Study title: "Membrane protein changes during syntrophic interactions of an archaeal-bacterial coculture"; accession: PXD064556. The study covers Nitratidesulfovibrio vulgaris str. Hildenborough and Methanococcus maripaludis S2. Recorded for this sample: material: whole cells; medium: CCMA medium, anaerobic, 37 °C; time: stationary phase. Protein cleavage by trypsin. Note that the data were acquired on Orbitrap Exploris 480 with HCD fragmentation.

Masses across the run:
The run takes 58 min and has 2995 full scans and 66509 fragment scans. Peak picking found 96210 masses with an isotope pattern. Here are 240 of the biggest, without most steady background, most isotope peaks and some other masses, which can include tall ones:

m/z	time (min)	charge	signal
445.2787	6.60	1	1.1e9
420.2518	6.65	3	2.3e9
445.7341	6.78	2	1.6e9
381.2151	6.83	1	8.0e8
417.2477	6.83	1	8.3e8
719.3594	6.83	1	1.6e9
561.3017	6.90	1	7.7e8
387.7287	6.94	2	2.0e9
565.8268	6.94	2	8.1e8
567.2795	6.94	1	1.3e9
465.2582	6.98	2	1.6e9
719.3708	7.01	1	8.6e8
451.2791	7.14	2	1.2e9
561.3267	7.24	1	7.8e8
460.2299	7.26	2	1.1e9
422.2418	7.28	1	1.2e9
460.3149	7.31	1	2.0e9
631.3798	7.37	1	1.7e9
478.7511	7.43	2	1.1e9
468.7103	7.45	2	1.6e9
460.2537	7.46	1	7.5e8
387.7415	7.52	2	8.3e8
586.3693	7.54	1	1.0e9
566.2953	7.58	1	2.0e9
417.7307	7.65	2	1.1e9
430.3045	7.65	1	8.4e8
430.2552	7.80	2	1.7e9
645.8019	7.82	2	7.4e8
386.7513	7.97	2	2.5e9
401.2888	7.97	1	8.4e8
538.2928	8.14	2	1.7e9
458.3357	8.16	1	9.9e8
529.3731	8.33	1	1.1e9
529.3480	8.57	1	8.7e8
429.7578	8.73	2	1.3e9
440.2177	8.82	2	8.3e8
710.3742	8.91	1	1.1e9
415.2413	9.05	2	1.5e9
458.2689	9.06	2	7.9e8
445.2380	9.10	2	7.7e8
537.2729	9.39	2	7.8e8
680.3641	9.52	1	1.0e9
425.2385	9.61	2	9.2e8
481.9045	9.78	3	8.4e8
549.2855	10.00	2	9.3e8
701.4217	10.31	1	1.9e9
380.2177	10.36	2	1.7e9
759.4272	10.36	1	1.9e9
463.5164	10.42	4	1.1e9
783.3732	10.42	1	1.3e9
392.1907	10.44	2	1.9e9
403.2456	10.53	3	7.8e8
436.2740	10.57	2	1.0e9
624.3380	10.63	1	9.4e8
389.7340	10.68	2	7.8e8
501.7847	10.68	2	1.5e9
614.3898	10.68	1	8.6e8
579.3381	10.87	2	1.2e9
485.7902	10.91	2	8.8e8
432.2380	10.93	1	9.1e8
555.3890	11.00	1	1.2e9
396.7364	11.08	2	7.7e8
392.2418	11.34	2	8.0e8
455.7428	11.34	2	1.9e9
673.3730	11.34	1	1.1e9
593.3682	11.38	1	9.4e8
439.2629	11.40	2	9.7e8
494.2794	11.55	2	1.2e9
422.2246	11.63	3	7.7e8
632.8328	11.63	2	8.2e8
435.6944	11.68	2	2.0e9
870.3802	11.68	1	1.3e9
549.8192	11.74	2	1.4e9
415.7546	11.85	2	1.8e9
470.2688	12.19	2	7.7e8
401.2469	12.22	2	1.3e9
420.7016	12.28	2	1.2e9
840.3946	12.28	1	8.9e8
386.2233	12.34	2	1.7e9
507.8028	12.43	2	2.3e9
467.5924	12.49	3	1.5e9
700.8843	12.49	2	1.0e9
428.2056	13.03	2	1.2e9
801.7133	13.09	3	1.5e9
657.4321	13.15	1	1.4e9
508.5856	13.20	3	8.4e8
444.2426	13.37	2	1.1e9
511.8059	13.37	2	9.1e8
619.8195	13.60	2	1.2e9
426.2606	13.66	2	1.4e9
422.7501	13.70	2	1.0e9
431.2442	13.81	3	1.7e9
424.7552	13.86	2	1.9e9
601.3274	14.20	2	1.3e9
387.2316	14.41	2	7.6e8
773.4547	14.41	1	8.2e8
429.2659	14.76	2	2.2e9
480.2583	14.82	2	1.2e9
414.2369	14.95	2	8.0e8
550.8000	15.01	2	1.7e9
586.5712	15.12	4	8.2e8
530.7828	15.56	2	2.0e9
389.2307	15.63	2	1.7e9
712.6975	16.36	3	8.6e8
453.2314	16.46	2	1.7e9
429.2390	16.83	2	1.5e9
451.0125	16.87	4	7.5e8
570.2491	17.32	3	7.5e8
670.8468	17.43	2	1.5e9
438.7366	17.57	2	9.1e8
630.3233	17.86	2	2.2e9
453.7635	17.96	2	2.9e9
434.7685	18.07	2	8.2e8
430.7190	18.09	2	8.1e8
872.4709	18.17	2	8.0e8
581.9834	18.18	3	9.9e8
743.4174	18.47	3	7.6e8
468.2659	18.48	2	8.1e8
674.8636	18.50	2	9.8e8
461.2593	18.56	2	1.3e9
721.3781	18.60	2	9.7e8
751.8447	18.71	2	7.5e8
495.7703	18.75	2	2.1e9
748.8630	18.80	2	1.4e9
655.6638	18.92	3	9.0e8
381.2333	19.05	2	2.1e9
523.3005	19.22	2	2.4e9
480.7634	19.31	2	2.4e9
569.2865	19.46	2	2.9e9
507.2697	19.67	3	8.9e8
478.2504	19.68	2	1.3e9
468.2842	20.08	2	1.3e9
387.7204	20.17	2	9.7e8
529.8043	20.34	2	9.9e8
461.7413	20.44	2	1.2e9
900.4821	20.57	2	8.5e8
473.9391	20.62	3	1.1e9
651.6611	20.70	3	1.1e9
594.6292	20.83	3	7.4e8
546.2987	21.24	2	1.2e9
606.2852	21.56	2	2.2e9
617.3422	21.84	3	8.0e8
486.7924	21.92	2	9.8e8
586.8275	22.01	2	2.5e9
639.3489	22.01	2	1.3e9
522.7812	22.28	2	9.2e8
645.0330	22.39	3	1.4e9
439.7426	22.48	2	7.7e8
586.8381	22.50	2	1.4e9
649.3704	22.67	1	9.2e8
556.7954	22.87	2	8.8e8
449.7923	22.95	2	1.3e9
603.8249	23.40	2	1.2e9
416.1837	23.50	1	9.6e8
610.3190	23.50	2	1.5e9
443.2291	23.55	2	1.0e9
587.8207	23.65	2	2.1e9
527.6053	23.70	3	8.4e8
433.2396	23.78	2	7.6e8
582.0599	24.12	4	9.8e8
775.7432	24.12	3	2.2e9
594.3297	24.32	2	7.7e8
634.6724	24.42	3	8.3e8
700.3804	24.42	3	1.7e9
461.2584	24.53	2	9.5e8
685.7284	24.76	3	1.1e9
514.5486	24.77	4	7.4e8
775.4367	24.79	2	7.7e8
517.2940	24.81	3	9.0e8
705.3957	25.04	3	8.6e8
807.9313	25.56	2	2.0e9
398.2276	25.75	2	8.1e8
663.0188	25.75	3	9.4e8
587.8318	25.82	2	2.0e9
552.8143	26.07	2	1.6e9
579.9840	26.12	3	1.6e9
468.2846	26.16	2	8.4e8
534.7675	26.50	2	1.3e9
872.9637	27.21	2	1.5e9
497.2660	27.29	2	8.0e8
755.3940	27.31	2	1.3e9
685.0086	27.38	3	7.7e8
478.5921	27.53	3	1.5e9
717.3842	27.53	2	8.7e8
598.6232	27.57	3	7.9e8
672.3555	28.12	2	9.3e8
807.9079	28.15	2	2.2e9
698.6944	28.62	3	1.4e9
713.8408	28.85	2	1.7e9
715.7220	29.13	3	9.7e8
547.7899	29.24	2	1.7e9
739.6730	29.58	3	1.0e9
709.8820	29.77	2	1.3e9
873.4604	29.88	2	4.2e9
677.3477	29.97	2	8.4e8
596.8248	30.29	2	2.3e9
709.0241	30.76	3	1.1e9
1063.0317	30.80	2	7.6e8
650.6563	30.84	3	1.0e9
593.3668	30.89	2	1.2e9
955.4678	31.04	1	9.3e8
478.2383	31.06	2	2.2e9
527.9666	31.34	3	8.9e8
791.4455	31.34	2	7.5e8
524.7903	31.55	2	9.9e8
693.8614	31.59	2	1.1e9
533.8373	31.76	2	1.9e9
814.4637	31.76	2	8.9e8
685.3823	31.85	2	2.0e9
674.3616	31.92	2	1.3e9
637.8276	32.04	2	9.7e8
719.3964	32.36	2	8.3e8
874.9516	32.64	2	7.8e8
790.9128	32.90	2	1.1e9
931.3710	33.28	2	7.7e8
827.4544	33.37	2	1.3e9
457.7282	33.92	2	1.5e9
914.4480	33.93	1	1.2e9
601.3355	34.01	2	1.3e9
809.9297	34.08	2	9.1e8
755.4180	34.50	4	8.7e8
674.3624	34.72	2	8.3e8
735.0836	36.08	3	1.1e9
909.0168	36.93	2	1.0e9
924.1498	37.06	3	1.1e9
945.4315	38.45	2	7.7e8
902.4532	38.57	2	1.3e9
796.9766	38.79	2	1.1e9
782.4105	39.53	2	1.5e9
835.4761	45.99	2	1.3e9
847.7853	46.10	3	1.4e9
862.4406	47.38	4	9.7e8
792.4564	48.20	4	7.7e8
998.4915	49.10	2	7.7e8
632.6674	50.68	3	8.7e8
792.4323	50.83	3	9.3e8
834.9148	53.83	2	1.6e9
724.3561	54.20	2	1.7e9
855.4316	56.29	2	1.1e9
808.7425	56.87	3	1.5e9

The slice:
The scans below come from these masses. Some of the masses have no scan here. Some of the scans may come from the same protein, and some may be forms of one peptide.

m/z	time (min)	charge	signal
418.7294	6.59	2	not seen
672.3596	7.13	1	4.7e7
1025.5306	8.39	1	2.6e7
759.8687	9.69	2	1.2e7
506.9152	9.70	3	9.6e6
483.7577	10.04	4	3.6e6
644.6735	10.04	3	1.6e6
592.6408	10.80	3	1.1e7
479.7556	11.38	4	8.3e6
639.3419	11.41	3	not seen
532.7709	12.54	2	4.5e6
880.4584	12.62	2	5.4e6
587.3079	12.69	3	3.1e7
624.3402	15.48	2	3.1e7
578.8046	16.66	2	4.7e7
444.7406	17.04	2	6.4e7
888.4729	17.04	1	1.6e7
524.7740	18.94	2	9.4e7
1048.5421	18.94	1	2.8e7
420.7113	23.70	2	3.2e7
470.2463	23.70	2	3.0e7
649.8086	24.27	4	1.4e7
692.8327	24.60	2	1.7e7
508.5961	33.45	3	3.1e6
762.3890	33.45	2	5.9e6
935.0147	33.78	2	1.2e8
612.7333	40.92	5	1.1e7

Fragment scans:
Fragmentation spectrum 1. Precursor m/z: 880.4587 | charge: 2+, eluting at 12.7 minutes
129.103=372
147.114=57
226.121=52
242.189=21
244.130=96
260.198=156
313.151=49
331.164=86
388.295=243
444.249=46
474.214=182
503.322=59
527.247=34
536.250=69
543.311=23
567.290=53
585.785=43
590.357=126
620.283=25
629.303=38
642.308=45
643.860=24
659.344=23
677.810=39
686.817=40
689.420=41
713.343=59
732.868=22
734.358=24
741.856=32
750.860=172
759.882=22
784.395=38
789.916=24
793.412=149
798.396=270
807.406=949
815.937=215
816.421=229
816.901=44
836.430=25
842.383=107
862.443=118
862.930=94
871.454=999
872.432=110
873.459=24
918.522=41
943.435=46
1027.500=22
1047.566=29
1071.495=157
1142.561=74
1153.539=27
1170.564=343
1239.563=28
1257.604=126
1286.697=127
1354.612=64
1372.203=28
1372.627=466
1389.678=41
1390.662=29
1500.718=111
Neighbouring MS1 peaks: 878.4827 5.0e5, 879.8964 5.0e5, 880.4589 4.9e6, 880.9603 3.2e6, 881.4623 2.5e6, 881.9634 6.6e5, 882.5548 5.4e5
Candidates:
  EMGRPAAETQVSDKIK - firm
Source protein: Small ribosomal subunit protein eS8 (rps8e, P61300, Methanococcus maripaludis)
Labelled peaks: 147.114: y1, 260.198: y2, 388.295: y3, 503.322: y4, 590.357: y5, 689.420: y6, 918.522: y8, 1047.566: y9, 1286.697: y12, 643.860: y12^2, 815.937: y15^2, 474.214: b4, 642.308: b6, 713.343: b7, 842.383: b8, 943.435: b9, 1071.495: b10, 536.250: b10^2, 1170.564: b11, 585.785: b11^2, 1257.604: b12, 629.303: b12^2, 1372.627: b13, 686.817: b13^2, 1500.718: b14, 750.860: b14^2, 807.406: b15^2, 129.103: y1-H2O, 242.189: y2-H2O, 527.247: b10-H2O^2, 1153.539: b11-NH3, 1354.612: b13-H2O, 677.810: b13-H2O^2, 741.856: b14-H2O^2, 798.396: b15-H2O^2, 1142.561: a11, 871.454: p-H2O^2, 244.130: internal DK, 313.151: internal SDK-H2O, 331.164: internal SDK, 444.249: internal SDKI

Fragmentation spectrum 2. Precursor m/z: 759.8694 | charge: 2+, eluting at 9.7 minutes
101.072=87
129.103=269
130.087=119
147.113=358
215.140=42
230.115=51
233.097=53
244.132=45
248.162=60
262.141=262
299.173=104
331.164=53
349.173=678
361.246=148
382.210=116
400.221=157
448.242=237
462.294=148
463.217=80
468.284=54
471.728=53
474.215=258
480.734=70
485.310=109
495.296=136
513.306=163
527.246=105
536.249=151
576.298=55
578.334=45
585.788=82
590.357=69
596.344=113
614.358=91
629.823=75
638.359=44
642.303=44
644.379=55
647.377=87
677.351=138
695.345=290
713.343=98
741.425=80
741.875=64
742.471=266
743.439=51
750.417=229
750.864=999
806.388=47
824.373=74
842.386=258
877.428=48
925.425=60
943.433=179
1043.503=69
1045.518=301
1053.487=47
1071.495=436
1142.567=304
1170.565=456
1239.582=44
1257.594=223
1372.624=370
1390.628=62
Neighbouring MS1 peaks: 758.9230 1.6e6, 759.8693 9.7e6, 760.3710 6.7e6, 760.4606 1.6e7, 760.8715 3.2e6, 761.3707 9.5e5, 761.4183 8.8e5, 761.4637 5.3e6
Compared with scan 1, the neutral mass is about 241.18 Da lighter. Shared peaks include that scan's b9, b10, b10^2, b11, b11^2, b12, b13 and y1. Moved by the same mass: scan 1's y4 to 262.141 (y2 here), y5 to 349.173 (y3 here), y6 to 448.242 (y4 here), y8 to 677.351 (y6 here), y9 to 806.388 (y7 here).
Candidates:
  EMGRPAAETQVSDK - firm
Source protein: Small ribosomal subunit protein eS8 (rps8e, P61300, Methanococcus maripaludis)
Labelled peaks: 147.113: y1, 262.141: y2, 349.173: y3, 448.242: y4, 576.298: y5, 677.351: y6, 806.388: y7, 877.428: y8, 1045.518: y10, 629.823: y12^2, 695.345: y13^2, 474.215: b4, 642.303: b6, 713.343: b7, 842.386: b8, 943.433: b9, 1071.495: b10, 536.249: b10^2, 1170.565: b11, 585.788: b11^2, 1257.594: b12, 1372.624: b13, 129.103: y1-H2O, 130.087: y1-NH3, 244.132: y2-H2O, 331.164: y3-H2O, 824.373: b8-H2O, 925.425: b9-H2O, 463.217: b9-H2O^2, 1053.487: b10-H2O, 527.246: b10-H2O^2, 1239.582: b12-H2O, 233.097: a2, 1043.503: a10, 1142.567: a11, 750.864: p-H2O^2, 230.115: internal TQ, 101.072: imm(Q)

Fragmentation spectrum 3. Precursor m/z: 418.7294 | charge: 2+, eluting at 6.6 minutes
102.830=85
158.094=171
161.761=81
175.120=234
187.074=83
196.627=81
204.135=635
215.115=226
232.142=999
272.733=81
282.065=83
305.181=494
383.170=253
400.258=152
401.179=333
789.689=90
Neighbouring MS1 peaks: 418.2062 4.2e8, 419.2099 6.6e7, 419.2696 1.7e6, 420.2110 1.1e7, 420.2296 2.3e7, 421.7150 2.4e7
Candidates: unknown

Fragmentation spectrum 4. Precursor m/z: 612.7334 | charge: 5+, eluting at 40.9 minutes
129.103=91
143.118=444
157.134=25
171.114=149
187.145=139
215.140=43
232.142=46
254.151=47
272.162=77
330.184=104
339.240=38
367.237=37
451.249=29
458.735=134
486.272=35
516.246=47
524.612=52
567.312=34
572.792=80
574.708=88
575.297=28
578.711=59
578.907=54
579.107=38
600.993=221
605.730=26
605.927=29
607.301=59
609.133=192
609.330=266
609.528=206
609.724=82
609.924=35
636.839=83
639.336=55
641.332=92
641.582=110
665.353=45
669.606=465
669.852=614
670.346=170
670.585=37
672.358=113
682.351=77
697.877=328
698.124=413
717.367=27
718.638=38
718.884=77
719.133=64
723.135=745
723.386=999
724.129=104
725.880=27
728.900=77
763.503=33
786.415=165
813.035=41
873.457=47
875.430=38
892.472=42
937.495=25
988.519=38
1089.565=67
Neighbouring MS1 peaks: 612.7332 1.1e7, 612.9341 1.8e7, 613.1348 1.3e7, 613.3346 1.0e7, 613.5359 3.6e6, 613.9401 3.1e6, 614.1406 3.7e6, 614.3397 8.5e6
Candidates: no confident match

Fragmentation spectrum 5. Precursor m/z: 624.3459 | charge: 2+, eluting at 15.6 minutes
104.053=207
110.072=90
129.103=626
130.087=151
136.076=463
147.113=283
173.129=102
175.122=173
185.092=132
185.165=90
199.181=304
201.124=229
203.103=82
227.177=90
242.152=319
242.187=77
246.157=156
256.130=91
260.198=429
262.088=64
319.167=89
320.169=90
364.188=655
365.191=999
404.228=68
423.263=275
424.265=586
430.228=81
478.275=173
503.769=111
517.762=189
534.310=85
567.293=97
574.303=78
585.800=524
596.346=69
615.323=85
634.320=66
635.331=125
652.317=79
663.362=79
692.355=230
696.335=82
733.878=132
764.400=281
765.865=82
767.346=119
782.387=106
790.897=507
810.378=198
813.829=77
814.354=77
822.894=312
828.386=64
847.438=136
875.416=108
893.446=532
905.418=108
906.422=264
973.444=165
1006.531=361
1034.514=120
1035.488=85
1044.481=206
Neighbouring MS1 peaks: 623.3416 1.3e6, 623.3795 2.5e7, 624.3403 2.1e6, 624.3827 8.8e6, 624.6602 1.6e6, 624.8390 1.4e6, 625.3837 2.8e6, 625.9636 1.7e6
Candidates:
  GAIIETEMGKAK - good
Source protein: Small ribosomal subunit protein eS8 (rps8e, P61300, Methanococcus maripaludis)
Labelled peaks: 147.113: y1, 534.310: y5, 764.400: y7, 893.446: y8, 1006.531: y9, 503.769: y9^2, 242.152: b3, 129.103: y1-H2O, 130.087: y1-NH3, 201.124: y2-NH3, 104.053: imm(M)

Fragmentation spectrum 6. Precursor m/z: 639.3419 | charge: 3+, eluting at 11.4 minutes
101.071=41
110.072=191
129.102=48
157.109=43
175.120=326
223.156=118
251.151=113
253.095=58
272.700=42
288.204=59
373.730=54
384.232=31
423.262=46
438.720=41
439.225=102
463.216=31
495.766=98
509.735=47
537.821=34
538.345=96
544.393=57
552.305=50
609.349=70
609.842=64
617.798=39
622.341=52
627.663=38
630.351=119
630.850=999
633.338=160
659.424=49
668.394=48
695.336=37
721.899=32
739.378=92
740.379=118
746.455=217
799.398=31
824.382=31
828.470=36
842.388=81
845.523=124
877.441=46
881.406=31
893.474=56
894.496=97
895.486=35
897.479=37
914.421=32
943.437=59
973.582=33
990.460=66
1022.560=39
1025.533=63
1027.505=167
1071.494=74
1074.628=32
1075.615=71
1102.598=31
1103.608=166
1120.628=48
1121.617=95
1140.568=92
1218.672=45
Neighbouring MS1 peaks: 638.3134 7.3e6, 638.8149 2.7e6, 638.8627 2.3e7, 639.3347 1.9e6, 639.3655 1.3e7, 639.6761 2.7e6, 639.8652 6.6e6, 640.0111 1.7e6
Against scan 1, the neutral mass is about 156.10 Da heavier. Shared peaks include scan 1's b8, b9 and b10. Moved by the same mass: that scan's y3 to 544.393 (y4 here), y4 to 659.424 (y5 here), y5 to 746.455 (y6 here), y6 to 845.523 (y7 here), y8 to 1074.628 (y9 here).
Candidates:
  EMGRPAAETQVSDKIKR - firm
Source protein: Small ribosomal subunit protein eS8 (rps8e, P61300, Methanococcus maripaludis)
Labelled peaks: 175.120: y1, 544.393: y4, 272.700: y4^2, 659.424: y5, 746.455: y6, 373.730: y6^2, 845.523: y7, 423.262: y7^2, 973.582: y8, 1074.628: y9, 537.821: y9^2, 721.899: y13^2, 828.470: y15^2, 842.388: b8, 943.437: b9, 1071.494: b10, 157.109: y1-H2O, 695.336: b7-H2O, 824.382: b8-H2O, 463.216: b9-H2O^2, 633.338: p-H2O^3, 101.071: imm(Q)

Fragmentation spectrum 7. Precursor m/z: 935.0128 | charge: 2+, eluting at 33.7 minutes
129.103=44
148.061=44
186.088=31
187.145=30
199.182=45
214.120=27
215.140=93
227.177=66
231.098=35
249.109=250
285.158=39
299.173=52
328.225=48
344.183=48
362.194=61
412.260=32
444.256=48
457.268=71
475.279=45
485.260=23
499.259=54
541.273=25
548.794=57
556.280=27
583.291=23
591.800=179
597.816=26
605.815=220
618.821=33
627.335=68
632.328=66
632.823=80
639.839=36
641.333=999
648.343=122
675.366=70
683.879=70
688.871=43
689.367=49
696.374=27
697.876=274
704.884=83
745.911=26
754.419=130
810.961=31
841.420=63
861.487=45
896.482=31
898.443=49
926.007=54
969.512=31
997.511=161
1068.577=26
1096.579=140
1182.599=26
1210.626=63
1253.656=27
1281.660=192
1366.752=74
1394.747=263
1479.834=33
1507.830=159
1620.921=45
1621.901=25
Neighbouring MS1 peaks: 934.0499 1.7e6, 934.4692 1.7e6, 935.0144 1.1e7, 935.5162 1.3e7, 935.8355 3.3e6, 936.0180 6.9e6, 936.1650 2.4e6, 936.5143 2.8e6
Candidates:
  VTSRPGQDGVVNAILLTE - firm
Source protein: Small ribosomal subunit protein eS8 (rps8e, P61300, Methanococcus maripaludis)
Labelled peaks: 148.061: y1, 249.109: y2, 362.194: y3, 475.279: y4, 444.256: b4, 841.420: b8, 898.443: b9, 997.511: b10, 499.259: b10^2, 1096.579: b11, 548.794: b11^2, 1210.626: b12, 605.815: b12^2, 1281.660: b13, 641.333: b13^2, 1394.747: b14, 697.876: b14^2, 1507.830: b15, 754.419: b15^2, 1620.921: b16, 810.961: b16^2, 861.487: b17^2, 231.098: y2-H2O, 344.183: y3-H2O, 457.268: y4-H2O, 632.328: b13-H2O^2, 632.823: b13-NH3^2, 688.871: b14-H2O^2, 689.367: b14-NH3^2, 745.911: b15-NH3^2, 969.512: a10, 1068.577: a11, 1366.752: a14, 1479.834: a15, 926.007: p-H2O^2, 186.088: internal GQ, 187.145: internal LT-CO, 199.182: internal IL-CO, 214.120: internal VN, 215.140: internal LT, 227.177: internal IL, 285.158: internal VNA, 299.173: internal NAI, 328.225: internal LLT, 412.260: internal NAIL

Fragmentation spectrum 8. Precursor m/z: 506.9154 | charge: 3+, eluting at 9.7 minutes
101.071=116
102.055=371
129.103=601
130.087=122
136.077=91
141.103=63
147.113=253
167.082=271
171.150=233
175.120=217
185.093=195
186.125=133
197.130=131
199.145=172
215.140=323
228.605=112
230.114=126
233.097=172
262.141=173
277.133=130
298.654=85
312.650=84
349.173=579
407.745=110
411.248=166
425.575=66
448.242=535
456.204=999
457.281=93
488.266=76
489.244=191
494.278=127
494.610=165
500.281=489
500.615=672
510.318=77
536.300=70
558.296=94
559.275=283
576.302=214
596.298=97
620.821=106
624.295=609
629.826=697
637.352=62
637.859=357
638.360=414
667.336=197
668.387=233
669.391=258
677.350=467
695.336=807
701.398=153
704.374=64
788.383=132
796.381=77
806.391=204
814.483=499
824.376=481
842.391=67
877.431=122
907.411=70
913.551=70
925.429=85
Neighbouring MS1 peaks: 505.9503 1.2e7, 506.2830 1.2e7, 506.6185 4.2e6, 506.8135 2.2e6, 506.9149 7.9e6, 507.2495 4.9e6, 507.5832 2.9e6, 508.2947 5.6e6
Same neutral mass as scan 2, in a different charge state and at about the same time. The peaks in common include that scan's y2, y3, y4, y5, y6, y7, y8 and y12^2.
Candidates:
  EMGRPAAETQVSDK - firm
Source protein: Small ribosomal subunit protein eS8 (rps8e, P61300, Methanococcus maripaludis)
Labelled peaks: 147.113: y1, 262.141: y2, 349.173: y3, 448.242: y4, 576.302: y5, 677.350: y6, 806.391: y7, 877.431: y8, 629.826: y12^2, 842.391: b8, 129.103: y1-H2O, 130.087: y1-NH3, 558.296: y5-H2O, 559.275: y5-NH3, 788.383: y7-H2O, 620.821: y12-H2O^2, 456.204: b4-H2O, 228.605: b4-H2O^2, 277.133: b5-H2O^2, 624.295: b6-H2O, 312.650: b6-H2O^2, 824.376: b8-H2O, 925.429: b9-H2O, 102.055: a1, 233.097: a2, 230.114: internal TQ, 101.071: imm(Q)

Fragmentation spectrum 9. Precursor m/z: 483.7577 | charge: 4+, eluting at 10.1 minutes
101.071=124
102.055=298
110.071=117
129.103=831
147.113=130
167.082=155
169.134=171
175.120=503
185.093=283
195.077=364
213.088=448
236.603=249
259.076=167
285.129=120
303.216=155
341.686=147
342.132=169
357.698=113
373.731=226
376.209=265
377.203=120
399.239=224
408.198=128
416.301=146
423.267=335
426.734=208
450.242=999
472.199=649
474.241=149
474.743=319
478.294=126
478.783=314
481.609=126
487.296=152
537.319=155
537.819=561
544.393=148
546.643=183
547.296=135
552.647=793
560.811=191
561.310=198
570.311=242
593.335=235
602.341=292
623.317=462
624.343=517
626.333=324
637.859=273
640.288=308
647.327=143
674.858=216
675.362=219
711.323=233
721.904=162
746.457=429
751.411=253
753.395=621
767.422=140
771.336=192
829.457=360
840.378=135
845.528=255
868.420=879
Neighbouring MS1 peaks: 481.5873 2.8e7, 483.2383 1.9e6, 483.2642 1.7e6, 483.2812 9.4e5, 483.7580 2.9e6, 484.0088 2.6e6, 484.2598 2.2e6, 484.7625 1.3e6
Compared with scan 6, this peptide measures about 16.00 Da heavier. Recurring here: that scan's y1, y4, y6, y6^2, y7, y7^2, y9^2 and y13^2.
Candidates:
  EM(+15.99)GRPAAETQVSDKIKR - firm
Source protein: Small ribosomal subunit protein eS8 (rps8e, P61300, Methanococcus maripaludis)
Labelled peaks: 175.120: y1, 303.216: y2, 416.301: y3, 544.393: y4, 746.457: y6, 373.731: y6^2, 845.528: y7, 423.267: y7^2, 487.296: y8^2, 537.819: y9^2, 602.341: y10^2, 637.859: y11^2, 721.904: y13^2, 481.609: y13^3, 552.647: y15^3, 478.294: y8-H2O^2, 478.783: y8-NH3^2, 593.335: y10-H2O^2, 213.088: b2-CH4SO, 259.076: b2-H2O, 472.199: b4-H2O, 236.603: b4-H2O^2, 285.129: b5-H2O^2, 640.288: b6-H2O, 711.323: b7-H2O, 840.378: b8-H2O, 102.055: a1, 101.071: imm(Q)

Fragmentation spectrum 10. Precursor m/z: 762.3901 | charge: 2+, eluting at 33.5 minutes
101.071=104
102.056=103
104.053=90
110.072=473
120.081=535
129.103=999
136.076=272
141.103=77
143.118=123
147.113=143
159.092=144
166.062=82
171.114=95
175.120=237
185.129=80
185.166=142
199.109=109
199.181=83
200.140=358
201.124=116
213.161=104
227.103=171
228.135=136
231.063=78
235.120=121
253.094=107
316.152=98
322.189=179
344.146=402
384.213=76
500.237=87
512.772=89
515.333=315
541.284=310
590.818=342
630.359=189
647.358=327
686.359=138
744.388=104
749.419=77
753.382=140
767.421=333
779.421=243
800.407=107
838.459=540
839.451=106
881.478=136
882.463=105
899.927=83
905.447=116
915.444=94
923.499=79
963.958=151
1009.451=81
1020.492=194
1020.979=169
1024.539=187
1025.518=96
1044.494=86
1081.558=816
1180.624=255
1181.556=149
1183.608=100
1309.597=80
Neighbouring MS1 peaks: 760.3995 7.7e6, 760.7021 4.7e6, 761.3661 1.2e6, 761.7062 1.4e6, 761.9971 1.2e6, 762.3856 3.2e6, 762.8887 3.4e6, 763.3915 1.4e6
Candidates:
  DDIVGWAHDVRGAI - firm
Source protein: Flavodoxin (DVU_2680, P00323, Nitratidesulfovibrio vulgaris)
Labelled peaks: 515.333: y5, 630.359: y6, 767.421: y7, 384.213: y7^2, 838.459: y8, 1024.539: y9, 512.772: y9^2, 1081.558: y10, 541.284: y10^2, 1180.624: y11, 590.818: y11^2, 647.358: y12^2, 231.063: b2, 344.146: b3, 500.237: b5, 1009.451: b9, 185.129: y2-H2O, 316.152: a3, 753.382: p-H2O^2, 185.166: internal IV-CO, 213.161: internal IV, 253.094: internal HD, 110.072: imm(H), 159.092: imm(W)

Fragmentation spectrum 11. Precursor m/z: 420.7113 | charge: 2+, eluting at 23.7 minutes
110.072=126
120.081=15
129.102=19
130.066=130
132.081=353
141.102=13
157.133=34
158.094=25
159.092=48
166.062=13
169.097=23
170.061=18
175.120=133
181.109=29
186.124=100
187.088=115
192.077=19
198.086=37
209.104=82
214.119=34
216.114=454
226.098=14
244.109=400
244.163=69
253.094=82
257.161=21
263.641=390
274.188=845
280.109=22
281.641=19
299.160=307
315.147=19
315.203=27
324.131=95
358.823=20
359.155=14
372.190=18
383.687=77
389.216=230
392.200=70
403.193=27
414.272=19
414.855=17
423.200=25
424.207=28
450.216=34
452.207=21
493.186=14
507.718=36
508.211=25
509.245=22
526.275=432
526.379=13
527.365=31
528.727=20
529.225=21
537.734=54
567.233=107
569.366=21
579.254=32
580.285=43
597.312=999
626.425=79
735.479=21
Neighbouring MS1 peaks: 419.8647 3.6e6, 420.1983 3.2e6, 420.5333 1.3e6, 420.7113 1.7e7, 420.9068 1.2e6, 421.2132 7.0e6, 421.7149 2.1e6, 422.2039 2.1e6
Candidates:
  GWAHDVR - firm
Source protein: Flavodoxin (DVU_2680, P00323, Nitratidesulfovibrio vulgaris)
Labelled peaks: 175.120: y1, 274.188: y2, 389.216: y3, 526.275: y4, 263.641: y4^2, 597.312: y5, 299.160: y5^2, 392.200: y6^2, 244.109: b2, 315.147: b3, 452.207: b4, 567.233: b5, 158.094: y1-NH3, 257.161: y2-NH3, 372.190: y3-NH3, 509.245: y4-NH3, 580.285: y5-NH3, 383.687: y6-NH3^2, 226.098: b2-H2O, 216.114: a2, 181.109: internal AH-CO, 209.104: internal AH, 253.094: internal HD, 324.131: internal AHD, 423.200: internal AHDV, 110.072: imm(H), 159.092: imm(W)

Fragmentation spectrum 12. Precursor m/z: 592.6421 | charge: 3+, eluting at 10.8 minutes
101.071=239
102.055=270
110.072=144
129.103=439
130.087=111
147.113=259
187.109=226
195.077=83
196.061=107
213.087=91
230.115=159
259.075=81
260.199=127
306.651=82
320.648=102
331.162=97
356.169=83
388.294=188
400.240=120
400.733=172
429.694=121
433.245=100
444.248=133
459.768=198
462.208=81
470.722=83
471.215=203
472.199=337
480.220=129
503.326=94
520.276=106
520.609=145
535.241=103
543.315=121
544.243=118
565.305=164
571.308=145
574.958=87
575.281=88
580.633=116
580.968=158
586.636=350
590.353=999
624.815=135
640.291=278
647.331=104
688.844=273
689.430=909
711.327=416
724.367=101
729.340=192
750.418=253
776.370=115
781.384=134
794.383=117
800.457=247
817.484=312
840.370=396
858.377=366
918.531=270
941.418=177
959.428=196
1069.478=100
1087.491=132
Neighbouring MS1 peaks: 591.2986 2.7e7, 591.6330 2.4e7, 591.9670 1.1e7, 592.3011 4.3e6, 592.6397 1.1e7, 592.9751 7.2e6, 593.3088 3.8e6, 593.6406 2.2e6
Compared with scan 1, the neutral mass is about 16.00 Da heavier. Shared peaks include that scan's y1, y2, y3, y4, y5, y6 and y8. Moved by the same mass, divided by the ion's charge: scan 1's b7 to 729.340, b8 to 858.377, b9 to 959.428, b10 to 1087.491, b10^2 to 544.243.
Candidates:
  EM(+15.99)GRPAAETQVSDKIK - firm
Source protein: Small ribosomal subunit protein eS8 (rps8e, P61300, Methanococcus maripaludis)
Labelled peaks: 147.113: y1, 260.199: y2, 388.294: y3, 503.326: y4, 590.353: y5, 689.430: y6, 817.484: y7, 918.531: y8, 459.768: y8^2, 750.418: y14^2, 729.340: b7, 858.377: b8, 429.694: b8^2, 959.428: b9, 480.220: b9^2, 1087.491: b10, 544.243: b10^2, 129.103: y1-H2O, 130.087: y1-NH3, 800.457: y7-NH3, 400.240: y7-H2O^2, 400.733: y7-NH3^2, 213.087: b2-CH4SO, 259.075: b2-H2O, 472.199: b4-H2O, 640.291: b6-H2O, 320.648: b6-H2O^2, 711.327: b7-H2O, 356.169: b7-H2O^2, 794.383: b8-CH4SO, 840.370: b8-H2O, 941.418: b9-H2O, 471.215: b9-H2O^2, 1069.478: b10-H2O, 535.241: b10-H2O^2, 102.055: a1, 571.308: p-CH4SO^3, 586.636: p-H2O^3, 187.109: internal VS, 230.115: internal TQ, 331.162: internal SDK, 444.248: internal SDKI, 101.071: imm(Q)

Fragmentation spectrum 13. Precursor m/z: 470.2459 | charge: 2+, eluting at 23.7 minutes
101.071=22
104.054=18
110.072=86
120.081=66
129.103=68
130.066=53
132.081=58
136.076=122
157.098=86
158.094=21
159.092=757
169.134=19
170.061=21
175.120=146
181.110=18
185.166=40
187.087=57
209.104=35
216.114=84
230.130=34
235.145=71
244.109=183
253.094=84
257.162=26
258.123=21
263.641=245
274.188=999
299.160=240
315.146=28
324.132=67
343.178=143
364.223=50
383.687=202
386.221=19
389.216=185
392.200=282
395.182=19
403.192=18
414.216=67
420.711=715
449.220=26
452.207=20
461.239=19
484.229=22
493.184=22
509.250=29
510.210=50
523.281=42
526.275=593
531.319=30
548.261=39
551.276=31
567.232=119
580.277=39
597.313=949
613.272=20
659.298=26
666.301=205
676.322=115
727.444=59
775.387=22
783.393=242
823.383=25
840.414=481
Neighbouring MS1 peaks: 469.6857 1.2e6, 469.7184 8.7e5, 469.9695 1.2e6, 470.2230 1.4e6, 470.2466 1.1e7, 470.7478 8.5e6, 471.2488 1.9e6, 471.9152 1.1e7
Against scan 11, this peptide measures about 99.07 Da heavier. The two peak together, so the shorter may have broken off the longer in the ion source. Recurring here: that scan's y1, y2, y3, y4, y4^2, y5, y5^2 and y6^2. Shifted by that mass: that scan's b2 to 343.178 (b3 here), b3 to 414.216 (b4 here), b4 to 551.276 (b5 here), b5 to 666.301 (b6 here).
Candidates:
  VGWAHDVR - firm
Source protein: Flavodoxin (DVU_2680, P00323, Nitratidesulfovibrio vulgaris)
Labelled peaks: 175.120: y1, 274.188: y2, 389.216: y3, 526.275: y4, 263.641: y4^2, 597.313: y5, 299.160: y5^2, 783.393: y6, 392.200: y6^2, 840.414: y7, 420.711: y7^2, 157.098: b2, 343.178: b3, 414.216: b4, 551.276: b5, 666.301: b6, 158.094: y1-NH3, 257.162: y2-NH3, 509.250: y4-NH3, 383.687: y6-NH3^2, 823.383: y7-NH3, 129.103: a2, 386.221: a4, 523.281: a5, 461.239: p-H2O^2, 181.110: internal AH-CO, 209.104: internal AH, 216.114: internal GW-CO, 230.130: internal WA-CO, 244.109: internal GW, 253.094: internal HD, 258.123: internal WA, 315.146: internal GWA, 324.132: internal AHD, 395.182: internal WAH, 452.207: internal GWAH, 510.210: internal WAHD, 110.072: imm(H), 159.092: imm(W)

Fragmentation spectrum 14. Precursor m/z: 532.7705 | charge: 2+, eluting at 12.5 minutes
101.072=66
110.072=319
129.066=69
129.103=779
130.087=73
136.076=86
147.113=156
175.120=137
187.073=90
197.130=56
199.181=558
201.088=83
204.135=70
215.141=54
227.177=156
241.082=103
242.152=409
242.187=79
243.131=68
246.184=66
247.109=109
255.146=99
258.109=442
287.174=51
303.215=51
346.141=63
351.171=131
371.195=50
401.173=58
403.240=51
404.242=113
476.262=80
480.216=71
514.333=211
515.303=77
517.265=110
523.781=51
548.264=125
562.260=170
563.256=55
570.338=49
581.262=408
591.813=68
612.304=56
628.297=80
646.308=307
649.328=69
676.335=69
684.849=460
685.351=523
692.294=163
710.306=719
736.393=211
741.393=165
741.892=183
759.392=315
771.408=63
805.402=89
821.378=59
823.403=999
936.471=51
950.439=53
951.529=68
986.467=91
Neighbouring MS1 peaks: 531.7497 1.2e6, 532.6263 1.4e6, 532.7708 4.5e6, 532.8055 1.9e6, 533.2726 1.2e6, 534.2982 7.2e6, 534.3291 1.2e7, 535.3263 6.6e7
Against scan 5, the neutral mass is about 183.15 Da lighter. The peaks in common include that scan's b3 and y1. Moved by the same mass: scan 5's y7 to 581.262 (y5 here), y8 to 710.306 (y6 here).
Candidates:
  GAIIETEM(+15.99)GK - firm
Source protein: Small ribosomal subunit protein eS8 (rps8e, P61300, Methanococcus maripaludis)
Labelled peaks: 147.113: y1, 204.135: y2, 351.171: y3, 480.216: y4, 581.262: y5, 710.306: y6, 936.471: y8, 129.066: b2, 242.152: b3, 129.103: y1-H2O, 130.087: y1-NH3, 287.174: y3-CH4SO, 517.265: y5-CH4SO, 563.256: y5-H2O, 646.308: y6-CH4SO, 692.294: y6-H2O, 759.392: y7-CH4SO, 101.072: a2

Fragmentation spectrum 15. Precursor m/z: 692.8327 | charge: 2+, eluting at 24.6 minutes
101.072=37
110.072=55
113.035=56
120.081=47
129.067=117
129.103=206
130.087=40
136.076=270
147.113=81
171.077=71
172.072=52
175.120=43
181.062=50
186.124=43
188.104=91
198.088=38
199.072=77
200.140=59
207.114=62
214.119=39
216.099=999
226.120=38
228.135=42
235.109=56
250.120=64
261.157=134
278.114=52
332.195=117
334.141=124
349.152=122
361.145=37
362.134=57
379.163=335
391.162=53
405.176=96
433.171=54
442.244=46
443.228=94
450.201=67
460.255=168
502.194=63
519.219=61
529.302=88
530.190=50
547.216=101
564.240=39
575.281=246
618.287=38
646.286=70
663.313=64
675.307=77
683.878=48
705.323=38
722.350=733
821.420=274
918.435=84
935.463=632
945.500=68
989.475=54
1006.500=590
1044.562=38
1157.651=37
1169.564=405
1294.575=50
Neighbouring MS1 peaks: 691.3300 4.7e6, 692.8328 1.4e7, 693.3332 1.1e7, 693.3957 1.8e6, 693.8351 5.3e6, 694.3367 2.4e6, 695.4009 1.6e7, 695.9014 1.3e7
Candidates:
  TNYANVFDQANK - firm
Source protein: Small ribosomal subunit protein eS8 (rps8e, P61300, Methanococcus maripaludis)
Labelled peaks: 147.113: y1, 261.157: y2, 332.195: y3, 460.255: y4, 575.281: y5, 722.350: y6, 821.420: y7, 935.463: y8, 1006.500: y9, 1169.564: y10, 216.099: b2, 379.163: b3, 450.201: b4, 564.240: b5, 663.313: b6, 129.103: y1-H2O, 130.087: y1-NH3, 442.244: y4-H2O, 443.228: y4-NH3, 705.323: y6-NH3, 918.435: y8-NH3, 989.475: y9-NH3, 198.088: b2-H2O, 199.072: b2-NH3, 362.134: b3-NH3, 433.171: b4-NH3, 547.216: b5-NH3, 646.286: b6-NH3, 188.104: a2, 186.124: internal NV-CO, 207.114: internal YA-CO, 214.119: internal NV, 235.109: internal YA, 250.120: internal NY-CO, 278.114: internal NY, 349.152: internal NYA, 391.162: internal FDQ, 101.072: imm(Q), 120.081: imm(F), 136.076: imm(Y)

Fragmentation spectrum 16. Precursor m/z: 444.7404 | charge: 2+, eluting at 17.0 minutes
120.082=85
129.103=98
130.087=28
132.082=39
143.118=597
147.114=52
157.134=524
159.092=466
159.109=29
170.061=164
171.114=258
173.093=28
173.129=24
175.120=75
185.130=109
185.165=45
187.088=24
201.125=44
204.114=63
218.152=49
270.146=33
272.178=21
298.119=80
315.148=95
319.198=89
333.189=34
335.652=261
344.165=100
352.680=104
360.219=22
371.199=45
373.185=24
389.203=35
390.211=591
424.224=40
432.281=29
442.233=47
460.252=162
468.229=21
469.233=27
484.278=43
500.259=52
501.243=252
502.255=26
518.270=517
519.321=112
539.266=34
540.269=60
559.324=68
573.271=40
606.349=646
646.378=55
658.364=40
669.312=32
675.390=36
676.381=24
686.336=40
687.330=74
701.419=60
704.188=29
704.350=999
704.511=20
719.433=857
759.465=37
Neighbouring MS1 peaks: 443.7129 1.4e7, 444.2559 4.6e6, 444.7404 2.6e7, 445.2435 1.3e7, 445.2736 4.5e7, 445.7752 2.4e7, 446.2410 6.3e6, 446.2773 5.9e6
Candidates:
  AIWQGASR - firm
Source protein: Small ribosomal subunit protein eS8 (rps8e, P61300, Methanococcus maripaludis)
Labelled peaks: 175.120: y1, 333.189: y3, 390.211: y4, 518.270: y5, 704.350: y6, 352.680: y6^2, 185.130: b2, 373.185: y4-NH3, 500.259: y5-H2O, 501.243: y5-NH3, 686.336: y6-H2O, 687.330: y6-NH3, 344.165: y6-NH3^2, 539.266: b5-NH3, 157.134: a2, 315.148: internal WQ, 159.092: imm(W)
Likely also present: AVISSLTAK, charge 2, m/z 445.27; its peaks: 147.114: y1, 171.114: b2, 218.152: y2, 319.198: y3, 432.281: y4, 606.349: y6, 719.433: y7

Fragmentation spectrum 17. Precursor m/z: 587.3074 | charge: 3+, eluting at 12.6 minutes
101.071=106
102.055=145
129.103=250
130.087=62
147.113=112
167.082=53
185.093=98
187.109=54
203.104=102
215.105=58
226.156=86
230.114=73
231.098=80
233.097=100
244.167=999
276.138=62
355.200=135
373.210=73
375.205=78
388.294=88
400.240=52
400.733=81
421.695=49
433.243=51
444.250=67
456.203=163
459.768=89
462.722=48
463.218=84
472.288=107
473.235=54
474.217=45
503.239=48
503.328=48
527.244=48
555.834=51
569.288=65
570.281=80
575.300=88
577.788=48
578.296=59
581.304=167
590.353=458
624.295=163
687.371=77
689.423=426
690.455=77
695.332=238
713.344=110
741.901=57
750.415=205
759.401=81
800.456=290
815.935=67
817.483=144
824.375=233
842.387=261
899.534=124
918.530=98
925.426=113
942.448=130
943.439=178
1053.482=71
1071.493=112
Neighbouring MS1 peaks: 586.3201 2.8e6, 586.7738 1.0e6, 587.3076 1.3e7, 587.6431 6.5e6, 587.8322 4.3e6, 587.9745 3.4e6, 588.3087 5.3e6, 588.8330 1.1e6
The same neutral mass as scan 1, at another charge and at about the same time. Shared peaks include that scan's b9, b10, y1, y3, y5, y6, y8 and y15^2.
Candidates:
  EMGRPAAETQVSDKIK - firm
Source protein: Small ribosomal subunit protein eS8 (rps8e, P61300, Methanococcus maripaludis)
Labelled peaks: 147.113: y1, 388.294: y3, 590.353: y5, 689.423: y6, 817.483: y7, 918.530: y8, 459.768: y8^2, 750.415: y14^2, 815.935: y15^2, 474.217: b4, 713.344: b7, 842.387: b8, 421.695: b8^2, 943.439: b9, 1071.493: b10, 129.103: y1-H2O, 130.087: y1-NH3, 800.456: y7-NH3, 400.240: y7-H2O^2, 400.733: y7-NH3^2, 741.901: y14-NH3^2, 456.203: b4-H2O, 624.295: b6-H2O, 695.332: b7-H2O, 824.375: b8-H2O, 925.426: b9-H2O, 463.218: b9-H2O^2, 1053.482: b10-H2O, 527.244: b10-H2O^2, 102.055: a1, 233.097: a2, 581.304: p-H2O^3, 187.109: internal VS, 203.104: internal ET-CO, 230.114: internal TQ, 231.098: internal ET, 444.250: internal SDKI, 101.071: imm(Q)

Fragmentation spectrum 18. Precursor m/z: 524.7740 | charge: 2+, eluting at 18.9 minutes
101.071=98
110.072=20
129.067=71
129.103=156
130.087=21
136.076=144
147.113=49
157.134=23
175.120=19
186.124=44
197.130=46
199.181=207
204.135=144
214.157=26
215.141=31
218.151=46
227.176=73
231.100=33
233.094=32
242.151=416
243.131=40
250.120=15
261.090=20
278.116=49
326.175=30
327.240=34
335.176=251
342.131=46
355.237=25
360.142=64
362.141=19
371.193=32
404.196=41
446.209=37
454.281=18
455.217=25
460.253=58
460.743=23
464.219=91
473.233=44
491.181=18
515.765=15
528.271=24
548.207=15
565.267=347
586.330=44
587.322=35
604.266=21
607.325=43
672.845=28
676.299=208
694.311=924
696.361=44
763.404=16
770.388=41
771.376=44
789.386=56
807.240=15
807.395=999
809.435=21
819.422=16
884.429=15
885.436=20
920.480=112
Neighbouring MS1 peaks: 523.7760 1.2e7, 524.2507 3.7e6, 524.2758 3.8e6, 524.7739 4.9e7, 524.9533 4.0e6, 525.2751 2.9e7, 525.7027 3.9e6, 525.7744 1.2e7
Relative to scan 14, the neutral mass is about 15.99 Da lighter. Shared peaks include scan 14's b2, b3, y1 and y2. Shifted by that mass: scan 14's y3 to 335.176, y4 to 464.219, y5 to 565.267, y6 to 694.311, y8 to 920.480.
Candidates:
  GAIIETEMGK - firm
Source protein: Small ribosomal subunit protein eS8 (rps8e, P61300, Methanococcus maripaludis)
Labelled peaks: 147.113: y1, 204.135: y2, 335.176: y3, 464.219: y4, 565.267: y5, 694.311: y6, 807.395: y7, 404.196: y7^2, 920.480: y8, 460.743: y8^2, 129.067: b2, 242.151: b3, 355.237: b4, 129.103: y1-H2O, 130.087: y1-NH3, 186.124: y2-H2O, 446.209: y4-H2O, 676.299: y6-H2O, 789.386: y7-H2O, 696.361: b7-H2O, 884.429: b9-H2O, 101.071: a2, 214.157: a3, 327.240: a4, 515.765: p-H2O^2, 199.181: internal II-CO, 227.176: internal II, 231.100: internal ET, 233.094: internal EM-CO, 261.090: internal EM, 342.131: internal ETE-H2O, 360.142: internal ETE, 362.141: internal TEM, 491.181: internal ETEM

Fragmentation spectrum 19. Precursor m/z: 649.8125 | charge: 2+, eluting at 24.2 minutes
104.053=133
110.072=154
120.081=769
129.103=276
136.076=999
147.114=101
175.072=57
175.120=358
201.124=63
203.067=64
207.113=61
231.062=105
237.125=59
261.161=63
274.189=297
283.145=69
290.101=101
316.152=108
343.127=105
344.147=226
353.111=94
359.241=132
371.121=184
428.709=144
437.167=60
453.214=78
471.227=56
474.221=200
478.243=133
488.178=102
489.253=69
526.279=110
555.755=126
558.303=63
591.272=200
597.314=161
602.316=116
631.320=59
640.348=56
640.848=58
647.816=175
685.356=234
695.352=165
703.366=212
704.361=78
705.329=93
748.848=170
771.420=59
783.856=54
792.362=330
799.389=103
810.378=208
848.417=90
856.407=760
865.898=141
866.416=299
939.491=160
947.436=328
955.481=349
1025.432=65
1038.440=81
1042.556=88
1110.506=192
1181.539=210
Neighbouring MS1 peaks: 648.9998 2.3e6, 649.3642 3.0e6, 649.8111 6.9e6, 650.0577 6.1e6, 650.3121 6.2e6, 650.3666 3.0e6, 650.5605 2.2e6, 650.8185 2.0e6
Relative to scan 10, this peptide measures about 225.16 Da lighter. The peaks in common include that scan's b2 and b3. Shifted by that mass, divided by the ion's charge: scan 10's y9 to 799.389 (y6 here), y10 to 856.407 (y7 here), y10^2 to 428.709 (y7^2 here), y11 to 955.481 (y8 here), y11^2 to 478.243 (y8^2 here).
Candidates:
  DDIVGW(+15.99)AHDVR - good
Source protein: Flavodoxin (DVU_2680, P00323, Nitratidesulfovibrio vulgaris)
Labelled peaks: 175.120: y1, 274.189: y2, 526.279: y4, 597.314: y5, 799.389: y6, 856.407: y7, 428.709: y7^2, 955.481: y8, 478.243: y8^2, 231.062: b2, 344.147: b3, 1025.432: b9, 203.067: a2, 316.152: a3, 110.072: imm(H)

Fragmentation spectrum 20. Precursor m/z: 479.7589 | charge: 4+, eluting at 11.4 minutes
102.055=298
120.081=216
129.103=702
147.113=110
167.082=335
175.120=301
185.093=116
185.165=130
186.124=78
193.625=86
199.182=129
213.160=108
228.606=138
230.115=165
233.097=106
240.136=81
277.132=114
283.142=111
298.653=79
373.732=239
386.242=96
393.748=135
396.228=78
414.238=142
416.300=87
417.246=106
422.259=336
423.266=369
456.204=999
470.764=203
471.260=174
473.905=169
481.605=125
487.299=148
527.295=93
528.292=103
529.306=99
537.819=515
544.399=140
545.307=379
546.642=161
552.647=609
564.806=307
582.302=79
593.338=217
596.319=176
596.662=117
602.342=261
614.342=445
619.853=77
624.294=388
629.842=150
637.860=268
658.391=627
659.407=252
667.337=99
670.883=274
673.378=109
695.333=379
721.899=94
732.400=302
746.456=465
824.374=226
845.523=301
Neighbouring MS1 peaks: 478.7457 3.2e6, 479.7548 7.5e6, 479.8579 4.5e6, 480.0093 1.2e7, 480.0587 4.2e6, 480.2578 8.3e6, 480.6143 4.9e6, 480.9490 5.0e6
Same neutral mass as scan 6, in a different charge state and at about the same time. The peaks in common include that scan's y1, y4, y6, y6^2, y7, y7^2, y9^2 and y13^2.
Candidates:
  EMGRPAAETQVSDKIKR - firm
Source protein: Small ribosomal subunit protein eS8 (rps8e, P61300, Methanococcus maripaludis)
Labelled peaks: 175.120: y1, 416.300: y3, 544.399: y4, 746.456: y6, 373.732: y6^2, 845.523: y7, 423.266: y7^2, 487.299: y8^2, 537.819: y9^2, 602.342: y10^2, 637.860: y11^2, 673.378: y12^2, 721.899: y13^2, 481.605: y13^3, 552.647: y15^3, 529.306: y9-NH3^2, 593.338: y10-H2O^2, 456.204: b4-H2O, 228.606: b4-H2O^2, 277.132: b5-H2O^2, 624.294: b6-H2O, 695.333: b7-H2O, 824.374: b8-H2O, 102.055: a1, 233.097: a2, 230.115: internal TQ, 240.136: internal PAA

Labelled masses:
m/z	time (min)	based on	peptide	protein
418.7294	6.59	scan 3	unknown	-
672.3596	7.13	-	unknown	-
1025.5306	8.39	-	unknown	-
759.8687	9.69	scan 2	EMGRPAAETQVSDK	rps8e
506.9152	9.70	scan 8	EMGRPAAETQVSDK	rps8e
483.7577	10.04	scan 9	EM(+15.99)GRPAAETQVSDKIKR	rps8e
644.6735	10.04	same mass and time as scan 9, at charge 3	EM(+15.99)GRPAAETQVSDKIKR	rps8e
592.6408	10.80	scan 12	EM(+15.99)GRPAAETQVSDKIK	rps8e
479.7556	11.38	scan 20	EMGRPAAETQVSDKIKR	rps8e
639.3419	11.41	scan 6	EMGRPAAETQVSDKIKR	rps8e
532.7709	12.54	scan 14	GAIIETEM(+15.99)GK	rps8e
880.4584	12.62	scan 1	EMGRPAAETQVSDKIK	rps8e
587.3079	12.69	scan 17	EMGRPAAETQVSDKIK	rps8e
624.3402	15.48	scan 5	GAIIETEMGKAK	rps8e
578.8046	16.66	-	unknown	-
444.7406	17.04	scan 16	AIWQGASR	rps8e
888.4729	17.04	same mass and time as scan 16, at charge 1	AIWQGASR	rps8e
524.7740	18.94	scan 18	GAIIETEMGK	rps8e
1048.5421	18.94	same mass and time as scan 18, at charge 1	GAIIETEMGK	rps8e
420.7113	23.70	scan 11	GWAHDVR	DVU_2680
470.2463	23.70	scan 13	VGWAHDVR	DVU_2680
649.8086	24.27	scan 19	DDIVGW(+15.99)AHDVR	DVU_2680
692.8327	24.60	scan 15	TNYANVFDQANK	rps8e
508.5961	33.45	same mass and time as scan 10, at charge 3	DDIVGWAHDVRGAI	DVU_2680
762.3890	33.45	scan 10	DDIVGWAHDVRGAI	DVU_2680
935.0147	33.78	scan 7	VTSRPGQDGVVNAILLTE	rps8e
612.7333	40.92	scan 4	unknown	-

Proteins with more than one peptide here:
- Scans 1, 2, 5, 6, 7, 8, 9, 12, 14, 15, 16, 17, 18 and 20: 8 peptides of Small ribosomal subunit protein eS8 (rps8e, P61300, Methanococcus maripaludis). These scans cover residues 2-9, 27-43, 60-71 and 99-128 of its 128 residues.
- Scans 10, 11, 13 and 19: 4 peptides of Flavodoxin (DVU_2680, P00323, Nitratidesulfovibrio vulgaris). These scans cover residues 135-148 of its 148 residues.